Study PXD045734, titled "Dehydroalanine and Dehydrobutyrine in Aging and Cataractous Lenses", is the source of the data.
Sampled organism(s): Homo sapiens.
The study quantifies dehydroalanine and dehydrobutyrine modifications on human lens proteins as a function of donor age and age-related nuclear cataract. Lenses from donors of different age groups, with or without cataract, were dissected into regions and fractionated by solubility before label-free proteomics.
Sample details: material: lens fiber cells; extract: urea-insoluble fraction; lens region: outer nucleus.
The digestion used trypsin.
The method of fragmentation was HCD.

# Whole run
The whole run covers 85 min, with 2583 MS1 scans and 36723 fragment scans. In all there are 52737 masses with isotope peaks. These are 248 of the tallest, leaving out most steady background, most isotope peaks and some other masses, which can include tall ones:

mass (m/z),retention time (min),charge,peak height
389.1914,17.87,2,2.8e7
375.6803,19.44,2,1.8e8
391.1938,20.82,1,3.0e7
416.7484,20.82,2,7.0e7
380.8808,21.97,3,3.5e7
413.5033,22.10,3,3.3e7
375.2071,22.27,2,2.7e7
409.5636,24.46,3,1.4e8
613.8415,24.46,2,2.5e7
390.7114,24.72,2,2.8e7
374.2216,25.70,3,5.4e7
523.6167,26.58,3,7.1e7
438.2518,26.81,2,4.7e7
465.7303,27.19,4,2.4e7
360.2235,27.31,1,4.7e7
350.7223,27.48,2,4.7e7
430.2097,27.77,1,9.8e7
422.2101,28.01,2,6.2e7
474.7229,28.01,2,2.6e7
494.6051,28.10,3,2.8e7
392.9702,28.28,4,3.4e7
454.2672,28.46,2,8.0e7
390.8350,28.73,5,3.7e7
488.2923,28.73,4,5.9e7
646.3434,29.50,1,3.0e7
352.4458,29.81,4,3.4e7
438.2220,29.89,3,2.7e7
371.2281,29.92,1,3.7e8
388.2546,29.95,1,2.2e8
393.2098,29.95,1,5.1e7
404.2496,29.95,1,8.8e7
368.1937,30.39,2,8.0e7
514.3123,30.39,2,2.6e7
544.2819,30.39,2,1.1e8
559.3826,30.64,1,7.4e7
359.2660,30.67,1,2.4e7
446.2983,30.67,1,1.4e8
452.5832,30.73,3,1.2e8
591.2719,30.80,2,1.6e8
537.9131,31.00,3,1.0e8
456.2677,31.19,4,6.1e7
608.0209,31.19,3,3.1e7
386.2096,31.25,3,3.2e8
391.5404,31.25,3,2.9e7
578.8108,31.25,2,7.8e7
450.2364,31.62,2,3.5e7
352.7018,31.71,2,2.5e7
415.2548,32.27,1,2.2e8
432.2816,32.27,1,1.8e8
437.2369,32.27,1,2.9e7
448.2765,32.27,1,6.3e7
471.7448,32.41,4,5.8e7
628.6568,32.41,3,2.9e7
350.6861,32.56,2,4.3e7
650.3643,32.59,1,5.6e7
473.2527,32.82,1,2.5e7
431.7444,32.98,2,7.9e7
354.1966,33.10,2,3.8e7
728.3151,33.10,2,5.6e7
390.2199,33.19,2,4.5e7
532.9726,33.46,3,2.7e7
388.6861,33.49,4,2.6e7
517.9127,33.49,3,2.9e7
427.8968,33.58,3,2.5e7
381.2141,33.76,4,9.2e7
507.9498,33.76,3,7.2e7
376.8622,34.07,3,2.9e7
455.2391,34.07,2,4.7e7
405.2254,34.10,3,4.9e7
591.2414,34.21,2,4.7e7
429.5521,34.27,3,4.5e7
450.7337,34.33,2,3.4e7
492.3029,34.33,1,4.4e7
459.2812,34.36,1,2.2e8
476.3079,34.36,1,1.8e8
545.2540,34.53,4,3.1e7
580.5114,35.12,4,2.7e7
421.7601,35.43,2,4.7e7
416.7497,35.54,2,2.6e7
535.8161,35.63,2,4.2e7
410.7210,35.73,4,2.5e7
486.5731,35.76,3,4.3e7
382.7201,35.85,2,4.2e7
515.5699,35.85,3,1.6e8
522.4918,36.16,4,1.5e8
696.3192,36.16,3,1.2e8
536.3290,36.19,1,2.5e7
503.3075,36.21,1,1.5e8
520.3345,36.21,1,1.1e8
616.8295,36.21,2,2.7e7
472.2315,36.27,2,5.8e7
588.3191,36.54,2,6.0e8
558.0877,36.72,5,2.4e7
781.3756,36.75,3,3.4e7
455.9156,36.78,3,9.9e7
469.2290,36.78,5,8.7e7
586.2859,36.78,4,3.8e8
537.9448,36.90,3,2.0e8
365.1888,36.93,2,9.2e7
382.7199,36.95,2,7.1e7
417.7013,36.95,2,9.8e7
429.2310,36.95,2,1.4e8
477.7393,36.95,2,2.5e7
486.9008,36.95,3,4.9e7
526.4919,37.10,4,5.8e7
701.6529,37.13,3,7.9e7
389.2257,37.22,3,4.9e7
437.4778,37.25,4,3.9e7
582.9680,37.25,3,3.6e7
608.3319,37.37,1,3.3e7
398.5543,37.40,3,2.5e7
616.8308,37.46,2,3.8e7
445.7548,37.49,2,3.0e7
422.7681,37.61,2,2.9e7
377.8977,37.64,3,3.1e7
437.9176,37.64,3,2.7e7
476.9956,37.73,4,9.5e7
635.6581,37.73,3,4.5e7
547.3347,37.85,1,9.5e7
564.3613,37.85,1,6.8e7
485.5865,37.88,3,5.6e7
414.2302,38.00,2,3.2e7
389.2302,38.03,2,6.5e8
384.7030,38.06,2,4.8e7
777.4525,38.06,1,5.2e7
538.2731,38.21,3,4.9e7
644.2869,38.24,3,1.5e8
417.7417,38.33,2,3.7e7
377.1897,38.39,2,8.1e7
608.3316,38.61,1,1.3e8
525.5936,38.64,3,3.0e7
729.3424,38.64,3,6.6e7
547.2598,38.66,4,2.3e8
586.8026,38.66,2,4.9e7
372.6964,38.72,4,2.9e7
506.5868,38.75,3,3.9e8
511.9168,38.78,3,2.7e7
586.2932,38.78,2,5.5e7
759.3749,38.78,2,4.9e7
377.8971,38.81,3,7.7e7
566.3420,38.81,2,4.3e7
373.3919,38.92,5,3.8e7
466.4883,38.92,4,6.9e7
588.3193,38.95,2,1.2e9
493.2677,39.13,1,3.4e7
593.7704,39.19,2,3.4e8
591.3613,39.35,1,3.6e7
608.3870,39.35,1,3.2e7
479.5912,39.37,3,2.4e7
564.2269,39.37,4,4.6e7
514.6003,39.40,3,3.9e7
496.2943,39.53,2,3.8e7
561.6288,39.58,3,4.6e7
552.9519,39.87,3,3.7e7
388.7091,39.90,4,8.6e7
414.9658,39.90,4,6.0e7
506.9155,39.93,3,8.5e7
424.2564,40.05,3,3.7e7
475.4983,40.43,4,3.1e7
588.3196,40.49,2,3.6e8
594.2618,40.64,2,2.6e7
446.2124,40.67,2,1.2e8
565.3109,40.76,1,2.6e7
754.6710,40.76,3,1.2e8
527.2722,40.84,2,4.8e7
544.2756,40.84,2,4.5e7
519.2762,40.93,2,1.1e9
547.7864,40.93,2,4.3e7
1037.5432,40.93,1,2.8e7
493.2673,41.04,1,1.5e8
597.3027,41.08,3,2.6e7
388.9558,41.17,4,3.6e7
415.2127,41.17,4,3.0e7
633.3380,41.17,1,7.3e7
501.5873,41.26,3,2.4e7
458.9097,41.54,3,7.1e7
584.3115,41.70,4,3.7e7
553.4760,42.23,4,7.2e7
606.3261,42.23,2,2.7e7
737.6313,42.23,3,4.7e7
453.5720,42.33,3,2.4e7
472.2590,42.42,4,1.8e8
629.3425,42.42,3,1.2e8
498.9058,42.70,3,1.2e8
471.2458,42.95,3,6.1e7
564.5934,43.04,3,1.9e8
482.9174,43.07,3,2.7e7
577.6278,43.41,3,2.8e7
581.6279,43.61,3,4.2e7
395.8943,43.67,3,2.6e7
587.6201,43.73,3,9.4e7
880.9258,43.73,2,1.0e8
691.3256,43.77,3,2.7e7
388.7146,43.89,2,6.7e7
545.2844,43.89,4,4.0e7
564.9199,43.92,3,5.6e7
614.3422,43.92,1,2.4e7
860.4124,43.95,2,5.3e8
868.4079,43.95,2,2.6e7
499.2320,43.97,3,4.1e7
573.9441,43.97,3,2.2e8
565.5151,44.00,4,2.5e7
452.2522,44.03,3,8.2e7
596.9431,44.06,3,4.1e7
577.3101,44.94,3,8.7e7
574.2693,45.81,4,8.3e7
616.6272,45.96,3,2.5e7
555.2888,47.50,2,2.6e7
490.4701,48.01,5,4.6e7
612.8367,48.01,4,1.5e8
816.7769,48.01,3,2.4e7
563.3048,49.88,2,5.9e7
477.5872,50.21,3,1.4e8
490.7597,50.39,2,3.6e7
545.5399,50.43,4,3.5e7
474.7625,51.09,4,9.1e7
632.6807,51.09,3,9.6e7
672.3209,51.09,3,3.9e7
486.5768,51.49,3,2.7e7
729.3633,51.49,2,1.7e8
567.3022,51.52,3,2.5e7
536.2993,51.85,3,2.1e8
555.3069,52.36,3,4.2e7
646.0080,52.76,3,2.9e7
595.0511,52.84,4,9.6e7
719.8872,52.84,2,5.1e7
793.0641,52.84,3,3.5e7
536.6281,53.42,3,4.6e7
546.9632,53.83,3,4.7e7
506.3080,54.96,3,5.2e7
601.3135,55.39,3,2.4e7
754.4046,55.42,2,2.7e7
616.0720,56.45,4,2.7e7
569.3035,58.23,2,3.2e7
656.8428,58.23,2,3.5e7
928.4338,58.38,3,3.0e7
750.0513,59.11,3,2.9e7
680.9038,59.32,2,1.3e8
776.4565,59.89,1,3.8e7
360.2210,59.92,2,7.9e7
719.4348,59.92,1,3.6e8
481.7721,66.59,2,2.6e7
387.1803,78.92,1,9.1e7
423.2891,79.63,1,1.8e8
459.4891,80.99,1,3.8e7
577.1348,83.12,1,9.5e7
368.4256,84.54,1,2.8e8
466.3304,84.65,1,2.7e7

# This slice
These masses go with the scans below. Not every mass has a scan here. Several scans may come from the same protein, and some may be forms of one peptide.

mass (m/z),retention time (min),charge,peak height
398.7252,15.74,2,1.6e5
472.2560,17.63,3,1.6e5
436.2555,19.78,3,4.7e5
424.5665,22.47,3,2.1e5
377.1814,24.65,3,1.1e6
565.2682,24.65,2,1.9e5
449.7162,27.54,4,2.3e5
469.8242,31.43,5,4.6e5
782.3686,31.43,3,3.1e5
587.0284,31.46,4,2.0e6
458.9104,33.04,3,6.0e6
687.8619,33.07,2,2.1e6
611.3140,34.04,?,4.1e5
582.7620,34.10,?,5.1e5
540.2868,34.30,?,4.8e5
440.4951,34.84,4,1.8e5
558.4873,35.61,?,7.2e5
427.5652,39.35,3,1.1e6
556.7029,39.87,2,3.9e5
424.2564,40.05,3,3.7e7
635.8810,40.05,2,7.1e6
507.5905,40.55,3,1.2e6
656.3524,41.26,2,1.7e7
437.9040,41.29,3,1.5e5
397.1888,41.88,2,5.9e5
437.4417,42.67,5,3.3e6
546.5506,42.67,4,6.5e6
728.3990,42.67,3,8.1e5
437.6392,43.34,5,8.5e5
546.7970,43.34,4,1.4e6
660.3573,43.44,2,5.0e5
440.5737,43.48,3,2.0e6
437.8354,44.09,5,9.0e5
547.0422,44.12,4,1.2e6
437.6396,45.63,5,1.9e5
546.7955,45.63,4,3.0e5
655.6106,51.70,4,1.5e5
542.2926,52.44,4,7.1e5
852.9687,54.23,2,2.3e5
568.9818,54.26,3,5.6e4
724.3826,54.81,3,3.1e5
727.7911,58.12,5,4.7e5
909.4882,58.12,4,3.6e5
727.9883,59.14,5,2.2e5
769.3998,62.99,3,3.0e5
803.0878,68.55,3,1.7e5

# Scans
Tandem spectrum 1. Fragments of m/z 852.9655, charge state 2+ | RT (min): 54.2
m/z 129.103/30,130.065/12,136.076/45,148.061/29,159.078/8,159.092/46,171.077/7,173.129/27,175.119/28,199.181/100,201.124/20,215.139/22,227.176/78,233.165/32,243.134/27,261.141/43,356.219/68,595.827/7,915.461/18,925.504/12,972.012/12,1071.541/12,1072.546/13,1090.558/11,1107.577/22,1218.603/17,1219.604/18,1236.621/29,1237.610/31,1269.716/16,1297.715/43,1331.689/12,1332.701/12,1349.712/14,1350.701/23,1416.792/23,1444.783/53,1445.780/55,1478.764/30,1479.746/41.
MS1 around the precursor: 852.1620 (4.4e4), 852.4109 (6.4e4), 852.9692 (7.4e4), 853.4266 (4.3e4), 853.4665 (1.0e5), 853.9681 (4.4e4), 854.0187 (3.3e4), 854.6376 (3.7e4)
Ions assigned: 148.06 -> y1, 261.14 -> y2, 1107.58 -> y10, 1236.62 -> y11, 1349.71 -> y12, 1478.76 -> y13, 227.18 -> b2, 356.22 -> b3, 925.50 -> b8, 1297.72 -> b12, 1444.78 -> b13, 243.13 -> y2-H2O, 1090.56 -> y10-NH3, 1218.60 -> y11-H2O, 1219.60 -> y11-NH3, 1331.69 -> y12-H2O, 1332.70 -> y12-NH3, 199.18 -> a2, 1269.72 -> a12, 1416.79 -> a13, 159.08 -> internal-SA, 215.14 -> internal-LT, 1445.78 -> b13 13C
Assignment: IIEIEGNRLTSAFIE, 0.99

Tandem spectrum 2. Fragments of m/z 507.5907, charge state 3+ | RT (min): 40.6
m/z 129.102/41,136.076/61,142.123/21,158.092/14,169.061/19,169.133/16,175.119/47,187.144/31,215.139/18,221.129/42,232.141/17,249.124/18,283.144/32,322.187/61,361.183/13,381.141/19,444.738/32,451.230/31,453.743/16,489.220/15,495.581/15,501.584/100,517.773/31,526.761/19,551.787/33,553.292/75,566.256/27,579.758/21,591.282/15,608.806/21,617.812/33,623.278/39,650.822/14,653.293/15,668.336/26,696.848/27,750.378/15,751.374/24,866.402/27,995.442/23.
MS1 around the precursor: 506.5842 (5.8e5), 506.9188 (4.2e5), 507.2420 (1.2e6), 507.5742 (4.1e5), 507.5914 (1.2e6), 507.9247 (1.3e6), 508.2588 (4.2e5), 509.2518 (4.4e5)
Ions assigned: 175.12 -> y1, 322.19 -> y2, 451.23 -> y3, 566.26 -> y4, 750.38 -> y6, 453.74 -> y7 2+, 517.77 -> y8 2+, 553.29 -> y9 2+, 617.81 -> y10 2+, 668.34 -> y11 2+, 696.85 -> y12 2+, 444.74 -> y7-H2O 2+, 608.81 -> y10-H2O 2+, 169.06 -> b2-NH3, 526.76 -> b10-H2O 2+, 591.28 -> b11-H2O 2+, 158.09 -> a2, 501.58 -> p-H2O 3+
Assignment: QGTEAQRALDEFR, 0.99

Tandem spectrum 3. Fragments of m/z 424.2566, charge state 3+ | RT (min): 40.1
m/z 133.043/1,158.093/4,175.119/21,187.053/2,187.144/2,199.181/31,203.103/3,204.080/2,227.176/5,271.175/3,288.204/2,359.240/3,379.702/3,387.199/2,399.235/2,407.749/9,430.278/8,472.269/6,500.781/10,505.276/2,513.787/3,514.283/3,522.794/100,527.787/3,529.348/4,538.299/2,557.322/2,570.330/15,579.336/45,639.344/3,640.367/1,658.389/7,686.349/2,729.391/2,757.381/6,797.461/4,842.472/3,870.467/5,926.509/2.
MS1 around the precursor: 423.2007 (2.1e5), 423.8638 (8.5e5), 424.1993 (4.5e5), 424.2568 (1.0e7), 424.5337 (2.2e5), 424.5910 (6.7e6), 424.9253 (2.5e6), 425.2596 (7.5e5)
Ions assigned: 175.12 -> y1, 288.20 -> y2, 359.24 -> y3, 430.28 -> y4, 529.35 -> y5, 658.39 -> y6, 407.75 -> y7 2+, 472.27 -> y8 2+, 522.79 -> y9 2+, 579.34 -> y10 2+, 227.18 -> b2, 158.09 -> y1-NH3, 271.18 -> y2-NH3, 797.46 -> y7-NH3, 399.24 -> y7-NH3 2+, 926.51 -> y8-NH3, 513.79 -> y9-H2O 2+, 514.28 -> y9-NH3 2+, 570.33 -> y10-H2O 2+, 199.18 -> a2, 387.20 -> internal-TER
Assignment: LLTEREVAALR, 0.99

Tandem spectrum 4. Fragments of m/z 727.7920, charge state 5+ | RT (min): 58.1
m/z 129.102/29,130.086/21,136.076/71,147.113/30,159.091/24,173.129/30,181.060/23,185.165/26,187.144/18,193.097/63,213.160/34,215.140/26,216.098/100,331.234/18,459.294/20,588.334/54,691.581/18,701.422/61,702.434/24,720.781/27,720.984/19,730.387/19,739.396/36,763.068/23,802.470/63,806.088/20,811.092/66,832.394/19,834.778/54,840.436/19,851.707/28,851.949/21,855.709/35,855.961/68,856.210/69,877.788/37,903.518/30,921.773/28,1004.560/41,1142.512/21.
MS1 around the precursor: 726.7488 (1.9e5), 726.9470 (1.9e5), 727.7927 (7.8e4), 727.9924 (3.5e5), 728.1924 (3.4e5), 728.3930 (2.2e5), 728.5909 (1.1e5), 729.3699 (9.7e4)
Ions assigned: 147.11 -> y1, 331.23 -> y3, 459.29 -> y4, 588.33 -> y5, 701.42 -> y6, 802.47 -> y7, 903.52 -> y8, 1004.56 -> y9, 216.10 -> b2, 811.09 -> b21 3+, 834.78 -> b22 3+, 129.10 -> y1-H2O, 130.09 -> y1-NH3
Assignment: SQLEEGREVLSHLQAQRVELQAQTTTLEQAIK at M+1, 0.55 or SQLEEGREVLSHLQAQRVELQ[Deamidated]AQTTTLEQAIK, 0.10 or SQLEEGREVLSHLQ[Deamidated]AQRVELQAQTTTLEQAIK, 0.10 or SQLEEGREVLSHLQAQ[Deamidated]RVELQAQTTTLEQAIK, 0.05

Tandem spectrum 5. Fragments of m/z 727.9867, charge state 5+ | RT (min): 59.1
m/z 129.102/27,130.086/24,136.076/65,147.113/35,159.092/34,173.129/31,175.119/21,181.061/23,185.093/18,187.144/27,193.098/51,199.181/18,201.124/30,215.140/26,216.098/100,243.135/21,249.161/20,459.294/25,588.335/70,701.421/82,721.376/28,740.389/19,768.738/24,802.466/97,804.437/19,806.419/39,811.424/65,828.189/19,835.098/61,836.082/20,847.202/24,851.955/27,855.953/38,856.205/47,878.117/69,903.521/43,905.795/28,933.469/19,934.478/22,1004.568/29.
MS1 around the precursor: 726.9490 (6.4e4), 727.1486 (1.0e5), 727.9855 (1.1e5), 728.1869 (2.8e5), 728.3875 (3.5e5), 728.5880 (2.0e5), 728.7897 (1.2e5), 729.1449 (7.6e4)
Ions assigned: 147.11 -> y1, 459.29 -> y4, 588.34 -> y5, 701.42 -> y6, 802.47 -> y7, 903.52 -> y8, 1004.57 -> y9, 216.10 -> b2, 811.42 -> b21 3+, 835.10 -> b22 3+, 129.10 -> y1-H2O, 130.09 -> y1-NH3, 173.13 -> internal-LS-CO, 187.14 -> internal-TL-CO, 201.12 -> internal-LS, 215.14 -> internal-TL, 243.14 -> internal-LE
Assignment: SQLEEGREVLSHLQAQRVELQ[Deamidated]AQTTTLEQAIK at M+1, 0.15 or SQLEEGREVLSHLQAQ[Deamidated]RVELQAQTTTLEQAIK at M+1, 0.10 or SQLEEGREVLSHLQ[Deamidated]AQRVELQ[Deamidated]AQTTTLEQAIK, 0.10 or SQLEEGREVLSHLQAQ[Deamidated]RVELQ[Deamidated]AQTTTLEQAIK, 0.10

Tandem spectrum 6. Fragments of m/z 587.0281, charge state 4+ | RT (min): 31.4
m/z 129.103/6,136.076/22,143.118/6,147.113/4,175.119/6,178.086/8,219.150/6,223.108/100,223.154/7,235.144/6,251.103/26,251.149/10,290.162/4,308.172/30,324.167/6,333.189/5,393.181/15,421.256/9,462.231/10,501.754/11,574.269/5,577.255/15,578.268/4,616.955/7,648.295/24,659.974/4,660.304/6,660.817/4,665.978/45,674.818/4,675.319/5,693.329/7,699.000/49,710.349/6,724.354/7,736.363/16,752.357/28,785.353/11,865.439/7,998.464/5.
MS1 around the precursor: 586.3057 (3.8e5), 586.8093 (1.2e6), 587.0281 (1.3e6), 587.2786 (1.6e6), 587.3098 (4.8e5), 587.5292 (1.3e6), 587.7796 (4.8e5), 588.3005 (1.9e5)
Ions assigned: 175.12 -> y1, 333.19 -> y3, 462.23 -> y4, 577.26 -> y5, 648.30 -> y6, 785.35 -> y7, 393.18 -> y7 2+, 616.96 -> y15 3+, 998.46 -> y16 2+, 665.98 -> y16 3+, 699.00 -> y17 3+, 251.10 -> b2, 223.11 -> a2, 136.08 -> imm. Y
Assignment: SYVFQ[Deamidated]TRKEQYEHADEASR, 0.45 or SYVFQTRKEQ[Deamidated]YEHADEASR, 0.40 or SYVFQTRKEQYEHADEASR at M+1, 0.05

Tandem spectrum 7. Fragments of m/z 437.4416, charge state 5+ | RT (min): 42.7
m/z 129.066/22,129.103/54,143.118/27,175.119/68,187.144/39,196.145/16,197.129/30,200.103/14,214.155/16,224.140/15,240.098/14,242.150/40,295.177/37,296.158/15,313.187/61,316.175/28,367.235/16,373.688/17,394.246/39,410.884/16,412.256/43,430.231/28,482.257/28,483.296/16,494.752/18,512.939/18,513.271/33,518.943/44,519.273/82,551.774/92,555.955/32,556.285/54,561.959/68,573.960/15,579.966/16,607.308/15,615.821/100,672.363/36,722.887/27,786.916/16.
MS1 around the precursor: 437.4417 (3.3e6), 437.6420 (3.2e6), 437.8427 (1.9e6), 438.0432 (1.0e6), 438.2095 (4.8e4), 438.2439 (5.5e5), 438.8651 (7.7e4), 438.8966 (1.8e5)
Ions assigned: 175.12 -> y1, 316.18 -> y4 2+, 373.69 -> y5 2+, 430.23 -> y6 2+, 494.75 -> y7 2+, 551.77 -> y8 2+, 615.82 -> y9 2+, 410.88 -> y9 3+, 672.36 -> y10 2+, 722.89 -> y11 2+, 482.26 -> y11 3+, 786.92 -> y12 2+, 242.15 -> b2, 313.19 -> b3, 412.26 -> b4, 483.30 -> b5, 607.31 -> y9-NH3 2+, 224.14 -> b2-H2O, 295.18 -> b3-H2O, 296.16 -> b3-NH3, 394.25 -> b4-H2O, 214.16 -> a2, 200.10 -> internal-AQ
Assignment: QLAVAQQTLKNELDRYHR, 0.99

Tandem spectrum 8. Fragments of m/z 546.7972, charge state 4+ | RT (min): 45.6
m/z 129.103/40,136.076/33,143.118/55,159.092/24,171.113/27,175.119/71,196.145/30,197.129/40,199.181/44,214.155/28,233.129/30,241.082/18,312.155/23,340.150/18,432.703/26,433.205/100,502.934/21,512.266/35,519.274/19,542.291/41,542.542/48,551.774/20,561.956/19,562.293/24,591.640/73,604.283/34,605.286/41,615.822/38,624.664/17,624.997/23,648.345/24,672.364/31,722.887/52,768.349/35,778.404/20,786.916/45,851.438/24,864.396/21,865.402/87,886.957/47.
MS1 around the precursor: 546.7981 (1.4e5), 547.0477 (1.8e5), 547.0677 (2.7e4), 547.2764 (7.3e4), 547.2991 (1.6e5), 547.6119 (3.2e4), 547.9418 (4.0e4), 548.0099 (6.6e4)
Relative to scan 7, this peptide measures about 0.99 Da heavier. Recurring here: that scan's y1, y8 2+, y9 2+, y10 2+, y11 2+ and y12 2+.
Ions assigned: 175.12 -> y1, 551.77 -> y8 2+, 615.82 -> y9 2+, 672.36 -> y10 2+, 722.89 -> y11 2+, 786.92 -> y12 2+, 851.44 -> y13 2+, 886.96 -> y14 2+, 591.64 -> y14 3+, 624.66 -> y15 3+, 648.35 -> y16 3+, 625.00 -> b16 3+, 778.40 -> y12-NH3 2+, 214.16 -> a2, 542.29 -> p-H2O 4+, 542.54 -> p-NH3 4+, 143.12 -> internal-AV-CO, 171.11 -> internal-AV, 136.08 -> imm. Y
Assignment: QLAVAQ[Deamidated]QTLKNELDRYHR, 0.90

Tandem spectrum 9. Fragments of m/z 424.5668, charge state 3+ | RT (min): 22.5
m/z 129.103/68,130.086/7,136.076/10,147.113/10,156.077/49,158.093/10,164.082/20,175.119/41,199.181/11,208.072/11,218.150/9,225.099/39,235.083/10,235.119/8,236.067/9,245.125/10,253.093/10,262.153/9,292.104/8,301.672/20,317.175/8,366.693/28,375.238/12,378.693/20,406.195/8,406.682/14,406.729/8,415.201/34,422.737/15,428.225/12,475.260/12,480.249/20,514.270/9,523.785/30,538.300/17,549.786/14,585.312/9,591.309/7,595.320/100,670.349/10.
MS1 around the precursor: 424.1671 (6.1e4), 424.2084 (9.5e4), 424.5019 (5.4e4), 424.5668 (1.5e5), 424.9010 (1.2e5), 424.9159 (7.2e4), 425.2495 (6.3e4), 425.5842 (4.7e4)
Ions assigned: 175.12 -> y1, 301.67 -> y5 2+, 422.74 -> y7 2+, 480.25 -> y8 2+, 428.23 -> b3, 670.35 -> b5, 158.09 -> y1-NH3, 514.27 -> y4-NH3, 585.31 -> y5-NH3, 549.79 -> y9-NH3 2+, 262.15 -> b4-H2O 2+, 129.10 -> a1
Assignment: [Carbamidomethyl]-VRDLEAERAR, 0.30

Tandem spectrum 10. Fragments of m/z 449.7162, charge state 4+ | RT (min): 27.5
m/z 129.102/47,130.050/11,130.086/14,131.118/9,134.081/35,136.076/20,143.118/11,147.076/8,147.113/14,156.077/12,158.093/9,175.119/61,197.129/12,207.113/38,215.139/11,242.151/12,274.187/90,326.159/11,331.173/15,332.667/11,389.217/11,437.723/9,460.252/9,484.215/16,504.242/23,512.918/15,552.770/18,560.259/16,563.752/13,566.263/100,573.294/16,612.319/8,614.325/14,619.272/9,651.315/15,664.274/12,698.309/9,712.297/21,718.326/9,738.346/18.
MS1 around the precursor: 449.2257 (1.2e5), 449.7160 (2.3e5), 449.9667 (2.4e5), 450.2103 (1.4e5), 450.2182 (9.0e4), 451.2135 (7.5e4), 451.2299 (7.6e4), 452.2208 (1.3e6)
Ions assigned: 175.12 -> y1, 274.19 -> y2, 460.25 -> y4, 437.72 -> y7 2+, 552.77 -> y9 2+, 512.92 -> y12 3+, 566.26 -> y13 3+, 158.09 -> y1-NH3
Assignment: VC[Carbamidomethyl]REFTEREQ[Deamidated]GEVR, 0.95

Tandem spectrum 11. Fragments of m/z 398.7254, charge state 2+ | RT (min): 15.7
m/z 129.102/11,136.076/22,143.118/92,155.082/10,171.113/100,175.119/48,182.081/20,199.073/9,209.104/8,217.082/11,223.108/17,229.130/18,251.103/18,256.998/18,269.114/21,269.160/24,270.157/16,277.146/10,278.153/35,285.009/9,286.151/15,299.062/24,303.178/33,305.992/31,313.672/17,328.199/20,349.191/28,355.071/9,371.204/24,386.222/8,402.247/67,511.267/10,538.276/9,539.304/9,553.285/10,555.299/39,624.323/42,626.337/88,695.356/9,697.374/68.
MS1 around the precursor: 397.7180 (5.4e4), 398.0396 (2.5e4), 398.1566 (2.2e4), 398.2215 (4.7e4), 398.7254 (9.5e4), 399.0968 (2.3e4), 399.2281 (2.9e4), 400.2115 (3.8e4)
Ions assigned: 175.12 -> y1, 303.18 -> y2, 402.25 -> y3, 555.30 -> y4, 278.15 -> y4 2+, 626.34 -> y5, 313.67 -> y5 2+, 697.37 -> y6, 349.19 -> y6 2+, 171.11 -> b2, 286.15 -> y2-NH3, 538.28 -> y4-NH3, 143.12 -> a2
Assignment: VAAH[Oxidation]VQR, 0.75

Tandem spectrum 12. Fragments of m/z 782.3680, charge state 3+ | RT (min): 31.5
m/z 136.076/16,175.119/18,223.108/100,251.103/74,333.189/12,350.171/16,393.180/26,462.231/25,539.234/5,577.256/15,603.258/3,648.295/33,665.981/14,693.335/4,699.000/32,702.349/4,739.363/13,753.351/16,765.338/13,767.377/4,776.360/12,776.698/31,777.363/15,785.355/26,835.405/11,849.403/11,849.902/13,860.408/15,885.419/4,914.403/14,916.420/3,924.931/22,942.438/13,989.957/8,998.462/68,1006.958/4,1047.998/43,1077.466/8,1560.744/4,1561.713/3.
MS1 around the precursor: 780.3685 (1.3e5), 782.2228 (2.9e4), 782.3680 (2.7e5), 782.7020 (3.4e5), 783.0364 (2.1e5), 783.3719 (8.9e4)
Ions assigned: 175.12 -> y1, 333.19 -> y3, 462.23 -> y4, 577.26 -> y5, 648.30 -> y6, 785.36 -> y7, 393.18 -> y7 2+, 914.40 -> y8, 1077.47 -> y9, 539.23 -> y9 2+, 603.26 -> y10 2+, 860.41 -> y14 2+, 924.93 -> y15 2+, 998.46 -> y16 2+, 665.98 -> y16 3+, 1048.00 -> y17 2+, 699.00 -> y17 3+, 753.35 -> y18 3+, 251.10 -> b2, 350.17 -> b3, 1560.74 -> b12, 849.40 -> b13 2+, 942.44 -> b15 2+, 1006.96 -> b16 2+, 916.42 -> y15-NH3 2+, 989.96 -> y16-NH3 2+, 223.11 -> a2, 776.36 -> p-H2O 3+, 776.70 -> p-NH3 3+, 136.08 -> imm. Y, 849.90 -> b13 2+ 13C
Assignment: SYVFQ[Deamidated]TRKEQYEHADEASR, 0.98

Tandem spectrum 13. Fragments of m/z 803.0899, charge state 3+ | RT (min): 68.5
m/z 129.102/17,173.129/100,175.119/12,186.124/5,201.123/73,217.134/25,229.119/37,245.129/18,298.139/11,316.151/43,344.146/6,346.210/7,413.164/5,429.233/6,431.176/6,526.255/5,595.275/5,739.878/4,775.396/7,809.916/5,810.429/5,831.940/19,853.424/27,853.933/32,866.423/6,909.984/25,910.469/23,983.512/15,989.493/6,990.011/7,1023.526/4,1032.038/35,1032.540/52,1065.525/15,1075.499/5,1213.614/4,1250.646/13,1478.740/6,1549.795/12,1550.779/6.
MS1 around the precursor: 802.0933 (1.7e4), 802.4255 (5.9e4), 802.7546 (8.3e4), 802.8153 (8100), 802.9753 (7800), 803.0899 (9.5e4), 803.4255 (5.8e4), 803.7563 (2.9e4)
Ions assigned: 346.21 -> y3, 866.42 -> y7, 1065.53 -> y9, 1550.78 -> y13, 990.01 -> y17 2+, 201.12 -> b2, 316.15 -> b3, 429.23 -> b4, 129.10 -> y1-H2O, 298.14 -> b3-H2O, 526.26 -> b5-H2O, 173.13 -> a2, 344.15 -> internal-DLD, 431.18 -> internal-DLDS
Assignment: SLDLDSIIAEVK[Carboxymethyl]AQYEDIAQK, 0.35

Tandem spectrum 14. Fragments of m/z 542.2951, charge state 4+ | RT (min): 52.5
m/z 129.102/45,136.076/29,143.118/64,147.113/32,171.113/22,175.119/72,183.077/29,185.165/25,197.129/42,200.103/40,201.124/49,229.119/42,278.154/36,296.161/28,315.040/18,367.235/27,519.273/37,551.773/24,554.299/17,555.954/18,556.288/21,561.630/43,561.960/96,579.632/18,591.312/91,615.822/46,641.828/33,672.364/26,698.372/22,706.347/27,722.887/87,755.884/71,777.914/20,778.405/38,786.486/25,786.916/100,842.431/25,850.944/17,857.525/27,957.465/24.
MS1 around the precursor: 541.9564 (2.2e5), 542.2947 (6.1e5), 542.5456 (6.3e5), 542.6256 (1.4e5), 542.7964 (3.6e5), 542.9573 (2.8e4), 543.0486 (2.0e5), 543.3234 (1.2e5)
Relative to scan 7, the neutral mass is about 17.02 Da lighter. Shared peaks include that scan's y1, y8 2+, y9 2+, y10 2+, y11 2+ and y12 2+. Shifted by that mass: that scan's b3 to 296.16.
Ions assigned: 175.12 -> y1, 551.77 -> y8 2+, 615.82 -> y9 2+, 672.36 -> y10 2+, 722.89 -> y11 2+, 786.92 -> y12 2+, 850.94 -> y13 2+, 591.31 -> y14 3+, 296.16 -> b3, 842.43 -> y6-NH3, 777.91 -> y12-H2O 2+, 778.41 -> y12-NH3 2+, 278.15 -> b3-H2O, 197.13 -> a2, 143.12 -> internal-AV-CO, 171.11 -> internal-AV, 200.10 -> internal-AQ, 201.12 -> internal-LD-CO, 229.12 -> internal-LD, 136.08 -> imm. Y
Assignment: [Gln->pyro-Glu]-QLAVAQQTLKNELDRYHR, 0.99

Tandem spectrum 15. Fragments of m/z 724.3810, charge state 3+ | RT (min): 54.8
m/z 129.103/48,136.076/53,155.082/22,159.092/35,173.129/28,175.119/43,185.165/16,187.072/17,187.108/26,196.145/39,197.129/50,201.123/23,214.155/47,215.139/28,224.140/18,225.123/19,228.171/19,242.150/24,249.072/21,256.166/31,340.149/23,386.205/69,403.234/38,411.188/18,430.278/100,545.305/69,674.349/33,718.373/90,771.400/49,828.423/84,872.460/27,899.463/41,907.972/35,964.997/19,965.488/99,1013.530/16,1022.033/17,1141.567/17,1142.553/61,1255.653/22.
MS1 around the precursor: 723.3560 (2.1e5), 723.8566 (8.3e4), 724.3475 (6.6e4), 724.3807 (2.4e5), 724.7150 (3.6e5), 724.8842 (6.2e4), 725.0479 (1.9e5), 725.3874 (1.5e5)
Ions assigned: 175.12 -> y1, 430.28 -> y4, 545.31 -> y5, 674.35 -> y6, 771.40 -> y7, 386.21 -> y7 2+, 828.42 -> y8, 899.46 -> y9, 872.46 -> y16 2+, 907.97 -> y17 2+, 965.49 -> y18 2+, 1022.03 -> y19 2+, 242.15 -> b2, 224.14 -> b2-H2O, 225.12 -> b2-NH3, 340.15 -> b3-NH3, 411.19 -> b4-NH3, 1142.55 -> b10-NH3, 214.16 -> a2, 718.37 -> p-H2O 3+, 155.08 -> internal-GP, 187.07 -> internal-DA, 256.17 -> internal-ALA
Assignment: QLDAFQ[Deamidated]RLGELAGPEDALAR, 0.90

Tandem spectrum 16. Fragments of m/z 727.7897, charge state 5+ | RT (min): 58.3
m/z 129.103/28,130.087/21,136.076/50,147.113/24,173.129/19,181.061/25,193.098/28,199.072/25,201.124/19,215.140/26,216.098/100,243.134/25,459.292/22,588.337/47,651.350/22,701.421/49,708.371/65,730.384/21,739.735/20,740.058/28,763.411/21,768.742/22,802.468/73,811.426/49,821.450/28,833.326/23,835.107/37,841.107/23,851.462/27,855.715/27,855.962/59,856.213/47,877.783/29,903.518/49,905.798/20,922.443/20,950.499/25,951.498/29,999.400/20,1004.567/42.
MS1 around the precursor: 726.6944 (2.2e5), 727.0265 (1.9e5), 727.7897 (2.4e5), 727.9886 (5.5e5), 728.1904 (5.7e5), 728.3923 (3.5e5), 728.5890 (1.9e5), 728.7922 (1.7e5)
Ions assigned: 147.11 -> y1, 459.29 -> y4, 588.34 -> y5, 701.42 -> y6, 802.47 -> y7, 903.52 -> y8, 1004.57 -> y9, 216.10 -> b2, 129.10 -> y1-H2O, 130.09 -> y1-NH3, 199.07 -> b2-NH3
Assignment: SQLEEGREVLSHLQAQRVELQAQTTTLEQAIK at M+1, 0.25 or SQLEEGREVLSHLQAQRVELQ[Deamidated]AQTTTLEQAIK, 0.20 or SQLEEGREVLSHLQ[Deamidated]AQRVELQAQTTTLEQAIK, 0.15 or SQLEEGREVLSHLQAQ[Deamidated]RVELQAQTTTLEQAIK, 0.15

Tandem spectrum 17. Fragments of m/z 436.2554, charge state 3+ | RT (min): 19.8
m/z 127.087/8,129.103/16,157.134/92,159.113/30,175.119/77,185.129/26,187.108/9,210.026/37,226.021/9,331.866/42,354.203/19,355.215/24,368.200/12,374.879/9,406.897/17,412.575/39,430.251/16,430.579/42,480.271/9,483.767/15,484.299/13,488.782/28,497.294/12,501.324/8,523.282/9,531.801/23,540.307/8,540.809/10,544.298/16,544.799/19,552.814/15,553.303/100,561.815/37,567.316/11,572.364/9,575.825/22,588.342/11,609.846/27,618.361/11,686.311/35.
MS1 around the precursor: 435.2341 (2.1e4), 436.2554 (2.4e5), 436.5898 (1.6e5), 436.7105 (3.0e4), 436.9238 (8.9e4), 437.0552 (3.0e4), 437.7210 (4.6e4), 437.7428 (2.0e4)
Ions assigned: 175.12 -> y1, 501.32 -> y4, 572.36 -> y5, 355.22 -> y6 2+, 497.29 -> y8 2+, 331.87 -> y8 3+, 561.82 -> y9 2+, 374.88 -> y9 3+, 618.36 -> y10 2+, 412.58 -> y10 3+, 185.13 -> b2, 368.20 -> b6 2+, 484.30 -> y4-NH3, 488.78 -> y8-NH3 2+, 552.81 -> y9-H2O 2+, 553.30 -> y9-NH3 2+, 609.85 -> y10-NH3 2+, 157.13 -> a2, 430.25 -> p-H2O 3+, 430.58 -> p-NH3 3+
Assignment: ALEQRHAGLRR, 0.99

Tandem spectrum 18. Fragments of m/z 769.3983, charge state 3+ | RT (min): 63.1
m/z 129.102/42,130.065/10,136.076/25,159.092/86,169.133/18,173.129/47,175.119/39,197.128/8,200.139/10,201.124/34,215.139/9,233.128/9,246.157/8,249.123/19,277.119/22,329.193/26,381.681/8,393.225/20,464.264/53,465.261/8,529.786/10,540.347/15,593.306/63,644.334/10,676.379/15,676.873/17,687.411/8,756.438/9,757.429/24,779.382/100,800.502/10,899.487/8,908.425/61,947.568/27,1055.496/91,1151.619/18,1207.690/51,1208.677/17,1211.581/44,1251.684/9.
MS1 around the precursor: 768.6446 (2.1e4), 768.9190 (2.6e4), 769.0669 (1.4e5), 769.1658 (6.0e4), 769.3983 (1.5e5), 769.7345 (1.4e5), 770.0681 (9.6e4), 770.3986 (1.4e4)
Ions assigned: 175.12 -> y1, 246.16 -> y2, 393.23 -> y3, 464.26 -> y4, 593.31 -> y5, 779.38 -> y6, 908.43 -> y7, 1055.50 -> y8, 1211.58 -> y10, 200.14 -> b2, 540.35 -> b5, 1151.62 -> b11, 381.68 -> y6-NH3 2+, 169.13 -> internal-PV-CO, 197.13 -> internal-PV, 249.12 -> internal-FE-CO, 277.12 -> internal-FE, 159.09 -> imm. W
Assignment: AKQIVWN[Deamidated]GPVGVFEWEAFAR at M+1, 0.90

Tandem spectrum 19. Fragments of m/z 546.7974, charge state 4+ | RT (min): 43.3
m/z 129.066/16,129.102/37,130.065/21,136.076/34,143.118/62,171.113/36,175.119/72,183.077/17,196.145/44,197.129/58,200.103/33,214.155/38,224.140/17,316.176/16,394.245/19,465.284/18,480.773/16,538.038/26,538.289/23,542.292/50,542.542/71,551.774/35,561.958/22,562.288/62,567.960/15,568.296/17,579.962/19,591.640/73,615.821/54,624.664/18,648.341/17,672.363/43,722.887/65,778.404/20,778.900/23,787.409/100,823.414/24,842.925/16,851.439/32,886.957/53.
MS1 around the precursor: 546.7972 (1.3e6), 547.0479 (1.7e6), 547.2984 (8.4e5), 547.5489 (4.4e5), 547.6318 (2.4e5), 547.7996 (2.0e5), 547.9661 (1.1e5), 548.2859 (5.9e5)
The same precursor as scan 8, but 2 min earlier. A modification may sit on another residue here, which would move the fragments between the two sites. Recurring here: scan 8's y9 2+, y10 2+, y11 2+, y13 2+, y14 2+, y14 3+, y15 3+ and y16 3+.
Ions assigned: 175.12 -> y1, 316.18 -> y4 2+, 551.77 -> y8 2+, 615.82 -> y9 2+, 672.36 -> y10 2+, 722.89 -> y11 2+, 787.41 -> y12 2+, 851.44 -> y13 2+, 567.96 -> y13 3+, 886.96 -> y14 2+, 591.64 -> y14 3+, 624.66 -> y15 3+, 648.34 -> y16 3+, 778.40 -> y12-H2O 2+, 778.90 -> y12-NH3 2+, 842.93 -> y13-NH3 2+, 224.14 -> b2-H2O, 394.25 -> b4-H2O, 465.28 -> b5-H2O, 214.16 -> a2, 542.29 -> p-H2O 4+, 542.54 -> p-NH3 4+, 143.12 -> internal-AV-CO, 171.11 -> internal-AV, 200.10 -> internal-AQ, 136.08 -> imm. Y, 568.30 -> y13 3+ 13C
Assignment: QLAVAQQ[Deamidated]TLKNELDRYHR, 0.95

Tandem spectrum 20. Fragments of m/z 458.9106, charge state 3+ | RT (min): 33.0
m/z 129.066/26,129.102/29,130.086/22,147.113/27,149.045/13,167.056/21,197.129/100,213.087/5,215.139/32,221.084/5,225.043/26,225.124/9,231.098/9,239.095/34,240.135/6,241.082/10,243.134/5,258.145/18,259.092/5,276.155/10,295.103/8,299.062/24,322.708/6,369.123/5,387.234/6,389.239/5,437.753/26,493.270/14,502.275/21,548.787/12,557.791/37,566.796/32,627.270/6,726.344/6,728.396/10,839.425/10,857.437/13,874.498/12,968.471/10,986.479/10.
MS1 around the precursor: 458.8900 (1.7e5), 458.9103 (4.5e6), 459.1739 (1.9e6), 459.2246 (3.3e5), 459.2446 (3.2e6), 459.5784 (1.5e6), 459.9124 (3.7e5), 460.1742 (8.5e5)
Ions assigned: 147.11 -> y1, 276.16 -> y2, 389.24 -> y3, 322.71 -> y5 2+, 387.23 -> y6 2+, 874.50 -> y7, 437.75 -> y7 2+, 502.28 -> y8 2+, 566.80 -> y9 2+, 243.13 -> b2, 986.48 -> b8, 129.10 -> y1-H2O, 130.09 -> y1-NH3, 258.15 -> y2-H2O, 493.27 -> y8-H2O 2+, 557.79 -> y9-H2O 2+, 225.12 -> b2-H2O, 968.47 -> b8-H2O, 215.14 -> a2, 213.09 -> internal-ET-H2O, 231.10 -> internal-ET, 241.08 -> internal-EE-H2O, 259.09 -> internal-EE
Assignment: EIEETERVLEK, 0.99

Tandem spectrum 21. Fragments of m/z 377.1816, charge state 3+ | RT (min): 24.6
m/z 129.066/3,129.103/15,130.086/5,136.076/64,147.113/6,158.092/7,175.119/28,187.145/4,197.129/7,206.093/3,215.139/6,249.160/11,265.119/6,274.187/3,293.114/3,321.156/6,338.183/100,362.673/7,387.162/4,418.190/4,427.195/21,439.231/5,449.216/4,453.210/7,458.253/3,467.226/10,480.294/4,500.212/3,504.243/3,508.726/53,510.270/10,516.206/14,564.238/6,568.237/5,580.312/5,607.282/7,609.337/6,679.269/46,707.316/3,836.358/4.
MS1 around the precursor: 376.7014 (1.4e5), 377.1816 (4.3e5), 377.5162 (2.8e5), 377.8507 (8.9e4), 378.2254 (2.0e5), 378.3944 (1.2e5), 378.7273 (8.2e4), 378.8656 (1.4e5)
Ions assigned: 175.12 -> y1, 338.18 -> y2, 453.21 -> y3, 568.24 -> y4, 362.67 -> y5 2+, 427.20 -> y6 2+, 508.73 -> y7 2+, 158.09 -> y1-NH3, 321.16 -> y2-NH3, 707.32 -> y5-NH3, 836.36 -> y6-NH3, 418.19 -> y6-H2O 2+, 500.21 -> y7-NH3 2+, 249.16 -> a2, 265.12 -> internal-YE-CO, 293.11 -> internal-YE, 387.16 -> internal-RDD, 449.22 -> internal-YER, 516.21 -> internal-ERDD, 136.08 -> imm. Y
Assignment: LYERDDYR, 0.99

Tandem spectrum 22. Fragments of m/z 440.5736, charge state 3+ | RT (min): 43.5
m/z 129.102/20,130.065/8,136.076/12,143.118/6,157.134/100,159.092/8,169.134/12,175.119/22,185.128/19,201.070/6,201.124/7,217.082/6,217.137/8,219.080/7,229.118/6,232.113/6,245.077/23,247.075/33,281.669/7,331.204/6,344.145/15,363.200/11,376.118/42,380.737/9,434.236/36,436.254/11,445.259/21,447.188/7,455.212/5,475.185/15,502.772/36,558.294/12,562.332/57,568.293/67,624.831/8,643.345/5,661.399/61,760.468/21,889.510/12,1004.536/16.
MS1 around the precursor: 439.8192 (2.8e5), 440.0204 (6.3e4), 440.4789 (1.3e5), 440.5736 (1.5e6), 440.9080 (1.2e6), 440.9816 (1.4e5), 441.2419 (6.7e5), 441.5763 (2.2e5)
Ions assigned: 175.12 -> y1, 363.20 -> y3, 434.24 -> y4, 562.33 -> y5, 281.67 -> y5 2+, 661.40 -> y6, 331.20 -> y6 2+, 760.47 -> y7, 380.74 -> y7 2+, 889.51 -> y8, 445.26 -> y8 2+, 1004.54 -> y9, 502.77 -> y9 2+, 568.29 -> y10 2+, 624.83 -> y11 2+, 185.13 -> b2, 436.25 -> y8-H2O 2+, 157.13 -> a2, 201.12 -> internal-EV-CO, 217.08 -> internal-DE-CO, 219.08 -> internal-MD-CO, 229.12 -> internal-EV, 245.08 -> internal-DE, 247.08 -> internal-MD, 344.15 -> internal-DEV, 376.12 -> internal-MDE, 475.19 -> internal-MDEV
Assignment: ALMDEVVKATSR, 0.99

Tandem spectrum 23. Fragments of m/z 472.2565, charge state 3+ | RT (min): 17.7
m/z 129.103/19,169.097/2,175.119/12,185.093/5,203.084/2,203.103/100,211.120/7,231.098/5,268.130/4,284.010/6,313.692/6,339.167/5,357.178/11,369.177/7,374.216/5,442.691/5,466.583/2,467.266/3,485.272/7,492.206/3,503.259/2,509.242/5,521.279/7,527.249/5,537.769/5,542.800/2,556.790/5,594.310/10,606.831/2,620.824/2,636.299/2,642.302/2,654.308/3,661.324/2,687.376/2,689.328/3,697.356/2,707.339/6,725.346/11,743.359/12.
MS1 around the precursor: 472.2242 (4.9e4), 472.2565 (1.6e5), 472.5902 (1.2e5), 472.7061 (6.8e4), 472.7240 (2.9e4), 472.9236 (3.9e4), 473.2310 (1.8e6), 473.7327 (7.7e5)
Ions assigned: 175.12 -> y1, 374.22 -> y3, 503.26 -> y4, 661.32 -> y6, 537.77 -> y9 2+, 594.31 -> y10 2+, 313.69 -> b5 2+, 521.28 -> b9 2+, 556.79 -> b10 2+, 620.82 -> b11 2+, 211.12 -> b2-NH3, 466.58 -> p-NH3 3+
Assignment: ARLERQGTEAQR, 0.99

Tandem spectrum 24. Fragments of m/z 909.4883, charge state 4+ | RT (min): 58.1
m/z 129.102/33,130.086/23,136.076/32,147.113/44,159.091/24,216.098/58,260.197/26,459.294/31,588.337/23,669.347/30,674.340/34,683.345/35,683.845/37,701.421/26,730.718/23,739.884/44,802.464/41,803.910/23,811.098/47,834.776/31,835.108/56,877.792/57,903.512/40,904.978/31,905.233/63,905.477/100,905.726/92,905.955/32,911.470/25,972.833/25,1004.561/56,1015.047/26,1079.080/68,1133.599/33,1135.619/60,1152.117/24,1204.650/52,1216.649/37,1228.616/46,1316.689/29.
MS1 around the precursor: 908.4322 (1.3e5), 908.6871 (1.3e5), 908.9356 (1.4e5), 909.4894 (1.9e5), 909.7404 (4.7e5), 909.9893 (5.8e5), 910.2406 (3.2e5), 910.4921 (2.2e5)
Ions assigned: 147.11 -> y1, 260.20 -> y2, 459.29 -> y4, 588.34 -> y5, 701.42 -> y6, 802.46 -> y7, 903.51 -> y8, 1004.56 -> y9, 1133.60 -> y10, 1204.65 -> y11, 1015.05 -> y18 2+, 1079.08 -> y19 2+, 1135.62 -> y20 2+, 216.10 -> b2, 1228.62 -> b11, 683.35 -> b12 2+, 739.88 -> b13 2+, 803.91 -> b14 2+, 730.72 -> b19 3+, 1152.12 -> b20 2+, 811.10 -> b21 3+, 834.78 -> b22 3+, 877.79 -> b23 3+, 911.47 -> b24 3+, 129.10 -> y1-H2O, 130.09 -> y1-NH3, 674.34 -> b12-H2O 2+, 904.98 -> p-H2O 4+, 905.23 -> p-NH3 4+, 683.85 -> b12 2+ 13C, 835.11 -> b22 3+ 13C, 905.48 -> p-NH3 4+ 13C, 905.73 -> p-NH3 4+ 13C2
Assignment: SQLEEGREVLSHLQAQRVELQAQ[Deamidated]TTTLEQAIK, 0.90 or SQLEEGREVLSHLQAQRVELQ[Deamidated]AQTTTLEQAIK, 0.05
The fragments leave the site open.

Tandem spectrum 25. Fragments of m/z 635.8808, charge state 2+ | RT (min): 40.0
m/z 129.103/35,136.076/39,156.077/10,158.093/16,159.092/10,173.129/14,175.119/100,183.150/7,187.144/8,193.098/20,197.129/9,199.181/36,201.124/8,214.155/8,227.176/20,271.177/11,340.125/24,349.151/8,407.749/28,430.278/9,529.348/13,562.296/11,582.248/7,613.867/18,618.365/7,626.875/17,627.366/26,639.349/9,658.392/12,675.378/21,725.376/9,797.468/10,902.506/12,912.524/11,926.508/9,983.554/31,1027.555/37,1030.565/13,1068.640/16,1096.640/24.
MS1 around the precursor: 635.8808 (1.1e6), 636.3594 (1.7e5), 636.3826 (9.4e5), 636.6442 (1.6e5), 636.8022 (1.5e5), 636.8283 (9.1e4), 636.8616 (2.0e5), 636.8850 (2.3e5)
Same neutral mass as scan 3, in a different charge state and at about the same time. The peaks in common include scan 3's b2, y1, y4, y5, y6 and y7 2+.
Ions assigned: 175.12 -> y1, 430.28 -> y4, 529.35 -> y5, 658.39 -> y6, 407.75 -> y7 2+, 227.18 -> b2, 912.52 -> b8, 983.55 -> b9, 1096.64 -> b10, 158.09 -> y1-NH3, 271.18 -> y2-NH3, 797.47 -> y7-NH3, 926.51 -> y8-NH3, 1027.56 -> y9-NH3, 199.18 -> a2, 1068.64 -> a10, 626.88 -> p-H2O 2+, 627.37 -> p-NH3 2+
Assignment: LLTEREVAALR, 0.99

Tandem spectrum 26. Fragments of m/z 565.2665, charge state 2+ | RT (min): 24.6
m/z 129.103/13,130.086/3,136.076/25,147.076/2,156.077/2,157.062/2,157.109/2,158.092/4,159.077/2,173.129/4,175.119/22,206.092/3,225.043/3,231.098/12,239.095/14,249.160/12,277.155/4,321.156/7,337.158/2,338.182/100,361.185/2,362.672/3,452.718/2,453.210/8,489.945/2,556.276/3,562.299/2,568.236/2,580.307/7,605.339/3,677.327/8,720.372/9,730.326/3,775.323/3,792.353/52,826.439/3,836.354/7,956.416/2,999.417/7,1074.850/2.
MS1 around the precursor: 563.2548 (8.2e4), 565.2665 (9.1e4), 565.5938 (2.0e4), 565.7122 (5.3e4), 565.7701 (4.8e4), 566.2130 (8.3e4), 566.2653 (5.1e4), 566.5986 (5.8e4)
Same neutral mass as scan 21, at another charge and at about the same time. Shared peaks include scan 21's y1, y2, y3, y4 and y5 2+.
Ions assigned: 175.12 -> y1, 338.18 -> y2, 453.21 -> y3, 568.24 -> y4, 362.67 -> y5 2+, 277.16 -> b2, 562.30 -> b4, 677.33 -> b5, 792.35 -> b6, 157.11 -> y1-H2O, 158.09 -> y1-NH3, 321.16 -> y2-NH3, 836.35 -> y6-NH3, 999.42 -> y7-NH3, 775.32 -> b6-NH3, 249.16 -> a2, 136.08 -> imm. Y
Assignment: LYERDDYR, 0.99

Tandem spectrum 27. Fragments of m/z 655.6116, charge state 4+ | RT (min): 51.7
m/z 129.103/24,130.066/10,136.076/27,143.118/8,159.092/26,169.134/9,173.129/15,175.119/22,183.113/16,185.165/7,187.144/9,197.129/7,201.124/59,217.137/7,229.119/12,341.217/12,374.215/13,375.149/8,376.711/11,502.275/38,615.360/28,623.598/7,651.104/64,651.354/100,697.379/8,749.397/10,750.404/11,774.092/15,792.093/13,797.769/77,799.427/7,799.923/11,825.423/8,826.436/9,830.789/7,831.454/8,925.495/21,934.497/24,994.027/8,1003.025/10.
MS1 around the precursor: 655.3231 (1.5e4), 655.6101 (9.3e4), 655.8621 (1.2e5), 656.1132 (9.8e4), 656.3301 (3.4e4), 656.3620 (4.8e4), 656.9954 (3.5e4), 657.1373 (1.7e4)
Ions assigned: 175.12 -> y1, 374.22 -> y3, 502.28 -> y4, 615.36 -> y5, 376.71 -> y6 2+, 697.38 -> y12 2+, 826.44 -> y14 2+, 750.40 -> y19 3+, 774.09 -> y20 3+, 797.77 -> y21 3+, 830.79 -> y22 3+, 229.12 -> b2, 934.50 -> b17 2+, 1003.03 -> b18 2+, 749.40 -> b20 3+, 825.42 -> b15-H2O 2+, 925.50 -> b17-H2O 2+, 994.03 -> b18-H2O 2+, 201.12 -> a2, 651.10 -> p-H2O 4+, 651.35 -> p-NH3 4+
Assignment: EVAALRSQLEEGREVLSHLQAQR, 0.99

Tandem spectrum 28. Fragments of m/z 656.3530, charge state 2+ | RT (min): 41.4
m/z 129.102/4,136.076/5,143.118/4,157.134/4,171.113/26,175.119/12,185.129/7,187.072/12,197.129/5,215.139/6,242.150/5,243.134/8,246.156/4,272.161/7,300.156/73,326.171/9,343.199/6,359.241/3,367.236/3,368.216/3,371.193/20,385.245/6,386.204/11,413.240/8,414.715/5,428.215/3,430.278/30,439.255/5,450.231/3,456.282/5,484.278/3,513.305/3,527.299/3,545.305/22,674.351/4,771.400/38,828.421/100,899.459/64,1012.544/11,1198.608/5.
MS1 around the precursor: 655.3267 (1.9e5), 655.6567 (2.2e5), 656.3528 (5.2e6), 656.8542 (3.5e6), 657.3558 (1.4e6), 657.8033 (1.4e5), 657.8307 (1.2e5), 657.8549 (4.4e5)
Against scan 15, the neutral mass is about 859.43 Da lighter. The peaks in common include scan 15's y1, y4, y5, y6, y7, y7 2+, y8 and y9.
Ions assigned: 175.12 -> y1, 246.16 -> y2, 359.24 -> y3, 430.28 -> y4, 545.31 -> y5, 674.35 -> y6, 771.40 -> y7, 386.20 -> y7 2+, 828.42 -> y8, 414.72 -> y8 2+, 899.46 -> y9, 450.23 -> y9 2+, 1012.54 -> y10, 1198.61 -> y12, 171.11 -> b2, 300.16 -> b3, 413.24 -> b4, 484.28 -> b5, 527.30 -> y5-H2O, 143.12 -> a2, 272.16 -> a3, 385.25 -> a4, 456.28 -> a5, 157.13 -> internal-LA-CO, 185.13 -> internal-LA, 187.07 -> internal-GE, 215.14 -> internal-EL-CO, 242.15 -> internal-LAG, 243.13 -> internal-EL, 371.19 -> internal-GELA
Assignment: LGELAGPEDALAR, 0.99

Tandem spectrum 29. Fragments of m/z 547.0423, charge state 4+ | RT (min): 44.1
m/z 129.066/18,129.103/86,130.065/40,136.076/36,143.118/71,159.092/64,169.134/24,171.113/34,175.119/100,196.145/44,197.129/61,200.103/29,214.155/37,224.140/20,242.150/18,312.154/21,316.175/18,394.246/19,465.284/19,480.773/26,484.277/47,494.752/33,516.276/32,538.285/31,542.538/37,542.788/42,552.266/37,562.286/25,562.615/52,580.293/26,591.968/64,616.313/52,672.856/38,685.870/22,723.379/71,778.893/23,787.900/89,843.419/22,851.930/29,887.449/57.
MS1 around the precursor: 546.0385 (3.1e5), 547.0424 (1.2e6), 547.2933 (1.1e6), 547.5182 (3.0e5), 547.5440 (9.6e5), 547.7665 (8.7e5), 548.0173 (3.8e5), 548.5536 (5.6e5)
Against scan 19, this peptide measures about 0.98 Da heavier. Shared peaks include scan 19's y1 and y4 2+. Moved by the same mass, divided by the ion's charge: that scan's y8 2+ to 552.27, y9 2+ to 616.31, y10 2+ to 672.86, y11 2+ to 723.38, y12 2+ to 787.90.
Ions assigned: 175.12 -> y1, 316.18 -> y4 2+, 494.75 -> y7 2+, 552.27 -> y8 2+, 616.31 -> y9 2+, 672.86 -> y10 2+, 723.38 -> y11 2+, 787.90 -> y12 2+, 851.93 -> y13 2+, 887.45 -> y14 2+, 591.97 -> y14 3+, 242.15 -> b2, 778.89 -> y12-H2O 2+, 843.42 -> y13-NH3 2+, 224.14 -> b2-H2O, 394.25 -> b4-H2O, 465.28 -> b5-H2O, 214.16 -> a2, 542.54 -> p-H2O 4+, 542.79 -> p-NH3 4+, 143.12 -> internal-AV-CO, 171.11 -> internal-AV, 200.10 -> internal-AQ, 136.08 -> imm. Y
Assignment: QLAVAQQ[Deamidated]TLKN[Deamidated]ELDRYHR, 0.95 or QLAVAQ[Deamidated]QTLKN[Deamidated]ELDRYHR, 0.05
The fragments leave the site open.

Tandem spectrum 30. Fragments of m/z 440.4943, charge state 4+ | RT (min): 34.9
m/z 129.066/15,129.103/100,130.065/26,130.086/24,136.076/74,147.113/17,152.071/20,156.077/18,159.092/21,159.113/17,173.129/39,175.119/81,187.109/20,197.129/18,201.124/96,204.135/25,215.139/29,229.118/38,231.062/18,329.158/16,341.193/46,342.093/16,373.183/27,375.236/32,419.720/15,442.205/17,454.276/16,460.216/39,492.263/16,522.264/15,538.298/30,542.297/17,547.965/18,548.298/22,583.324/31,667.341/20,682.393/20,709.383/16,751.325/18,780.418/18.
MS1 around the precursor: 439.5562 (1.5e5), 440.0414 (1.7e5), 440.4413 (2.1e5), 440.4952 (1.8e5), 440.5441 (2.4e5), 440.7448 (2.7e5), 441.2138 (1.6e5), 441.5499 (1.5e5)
Ions assigned: 175.12 -> y1, 375.24 -> y3, 538.30 -> y4, 667.34 -> y5, 780.42 -> y6, 709.38 -> y11 2+, 229.12 -> b2, 201.12 -> a2, 136.08 -> imm. Y
Assignment: VELEKRHSLEYSLR, 0.99

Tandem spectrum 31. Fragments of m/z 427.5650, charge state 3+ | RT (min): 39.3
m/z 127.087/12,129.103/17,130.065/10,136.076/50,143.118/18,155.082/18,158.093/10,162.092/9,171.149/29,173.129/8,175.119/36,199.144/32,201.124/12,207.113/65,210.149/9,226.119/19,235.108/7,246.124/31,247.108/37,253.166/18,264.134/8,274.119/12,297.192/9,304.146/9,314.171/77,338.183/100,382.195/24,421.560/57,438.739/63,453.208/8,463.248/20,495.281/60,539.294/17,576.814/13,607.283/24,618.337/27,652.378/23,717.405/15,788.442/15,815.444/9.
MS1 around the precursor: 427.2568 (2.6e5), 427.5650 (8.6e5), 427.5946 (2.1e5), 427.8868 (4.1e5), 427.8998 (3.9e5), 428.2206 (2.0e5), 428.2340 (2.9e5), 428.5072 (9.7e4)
Ions assigned: 175.12 -> y1, 338.18 -> y2, 453.21 -> y3, 607.28 -> y5, 304.15 -> y5 2+, 382.20 -> y6 2+, 438.74 -> y7 2+, 495.28 -> y8 2+, 576.81 -> y9 2+, 158.09 -> y1-NH3, 247.11 -> y4-NH3 2+, 274.12 -> b2-H2O, 463.25 -> b8-H2O 2+, 264.13 -> a2, 421.56 -> p-H2O 3+, 127.09 -> internal-PG-CO, 155.08 -> internal-PG, 136.08 -> imm. Y
Assignment: QYLLRPGDYR, 0.99

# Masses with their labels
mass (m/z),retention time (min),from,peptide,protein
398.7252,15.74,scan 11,VAAH[Oxidation]VQR (uncertain),"BFSP1, if the peptide is right"
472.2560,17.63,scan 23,ARLERQGTEAQR,BFSP1
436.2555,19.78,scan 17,ALEQRHAGLRR,BFSP1
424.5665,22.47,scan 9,[Carbamidomethyl]-VRDLEAERAR (only a guess),"BFSP1, if the peptide is right"
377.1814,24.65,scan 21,LYERDDYR,CRYGA
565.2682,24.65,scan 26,LYERDDYR,CRYGA
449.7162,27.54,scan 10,VC[Carbamidomethyl]REFTEREQ[Deamidated]GEVR,UCHL1
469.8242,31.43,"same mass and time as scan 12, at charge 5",SYVFQ[Deamidated]TRKEQYEHADEASR,BFSP1
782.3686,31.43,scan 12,SYVFQ[Deamidated]TRKEQYEHADEASR,BFSP1
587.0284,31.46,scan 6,SYVFQ[Deamidated]TRKEQYEHADEASR (modification uncertain),BFSP1
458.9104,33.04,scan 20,EIEETERVLEK,BFSP1
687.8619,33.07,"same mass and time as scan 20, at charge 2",EIEETERVLEK,BFSP1
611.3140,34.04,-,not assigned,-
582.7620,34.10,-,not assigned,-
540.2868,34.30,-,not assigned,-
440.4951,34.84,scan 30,VELEKRHSLEYSLR,LSAMP
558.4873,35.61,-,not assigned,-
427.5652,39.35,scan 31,QYLLRPGDYR,CRYGA
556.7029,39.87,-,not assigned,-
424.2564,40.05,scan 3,LLTEREVAALR,BFSP1
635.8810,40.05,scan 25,LLTEREVAALR,BFSP1
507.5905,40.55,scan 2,QGTEAQRALDEFR,BFSP1
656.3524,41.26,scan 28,LGELAGPEDALAR,BFSP1
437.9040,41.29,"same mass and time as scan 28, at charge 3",LGELAGPEDALAR,BFSP1
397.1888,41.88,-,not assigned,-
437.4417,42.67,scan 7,QLAVAQQTLKNELDRYHR,BFSP1
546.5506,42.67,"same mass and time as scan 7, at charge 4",QLAVAQQTLKNELDRYHR,BFSP1
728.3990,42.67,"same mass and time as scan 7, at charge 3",QLAVAQQTLKNELDRYHR,BFSP1
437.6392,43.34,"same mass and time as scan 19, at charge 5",QLAVAQQ[Deamidated]TLKNELDRYHR,BFSP1
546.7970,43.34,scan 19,QLAVAQQ[Deamidated]TLKNELDRYHR,BFSP1
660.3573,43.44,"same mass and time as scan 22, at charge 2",ALMDEVVKATSR,PGK1
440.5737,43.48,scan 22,ALMDEVVKATSR,PGK1
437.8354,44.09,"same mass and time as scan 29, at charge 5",QLAVAQQ[Deamidated]TLKN[Deamidated]ELDRYHR (site uncertain),BFSP1
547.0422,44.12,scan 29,QLAVAQQ[Deamidated]TLKN[Deamidated]ELDRYHR (site uncertain),BFSP1
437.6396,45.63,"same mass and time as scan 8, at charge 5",QLAVAQ[Deamidated]QTLKNELDRYHR,BFSP1
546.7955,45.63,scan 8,QLAVAQ[Deamidated]QTLKNELDRYHR,BFSP1
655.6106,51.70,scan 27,EVAALRSQLEEGREVLSHLQAQR,BFSP1
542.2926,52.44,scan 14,[Gln->pyro-Glu]-QLAVAQQTLKNELDRYHR,BFSP1
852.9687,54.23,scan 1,IIEIEGNRLTSAFIE,BFSP1
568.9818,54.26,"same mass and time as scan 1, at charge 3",IIEIEGNRLTSAFIE,BFSP1
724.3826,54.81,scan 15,QLDAFQ[Deamidated]RLGELAGPEDALAR,BFSP1
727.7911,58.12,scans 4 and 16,SQLEEGREVLSHLQAQRVELQAQTTTLEQAIK at M+1 (uncertain),"BFSP1, if the peptide is right"
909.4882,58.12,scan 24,SQLEEGREVLSHLQAQRVELQAQ[Deamidated]TTTLEQAIK (site uncertain),BFSP1
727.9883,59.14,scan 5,SQLEEGREVLSHLQAQRVELQ[Deamidated]AQTTTLEQAIK at M+1 (only a guess),"BFSP1, if the peptide is right"
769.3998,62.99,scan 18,AKQIVWN[Deamidated]GPVGVFEWEAFAR at M+1,PGK1
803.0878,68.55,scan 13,SLDLDSIIAEVK[Carboxymethyl]AQYEDIAQK (only a guess),"KRT1 (or a close relative), a contaminant, if the peptide is right"

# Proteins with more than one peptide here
- Scans 1, 2, 3, 6, 7, 8, 12, 14, 15, 17, 19, 20, 23, 24, 25, 27, 28 and 29: 12 peptides of Filensin (BFSP1, Q12934). These scans cover residues 5-23, 60-90, 107-124, 212-254, 277-287 and 294-326 of its 665 residues. Scans 4, 5, 9, 11 and 16 may belong here too.
- Scans 18 and 22: 2 peptides of Phosphoglycerate kinase 1 (PGK1, P00558). These scans cover residues 331-350 and 354-365 of its 417 residues.
- Scans 21, 26 and 31: 2 peptides of Gamma-crystallin A (CRYGA, P11844). These scans cover residues 92-99 and 143-152 of its 174 residues.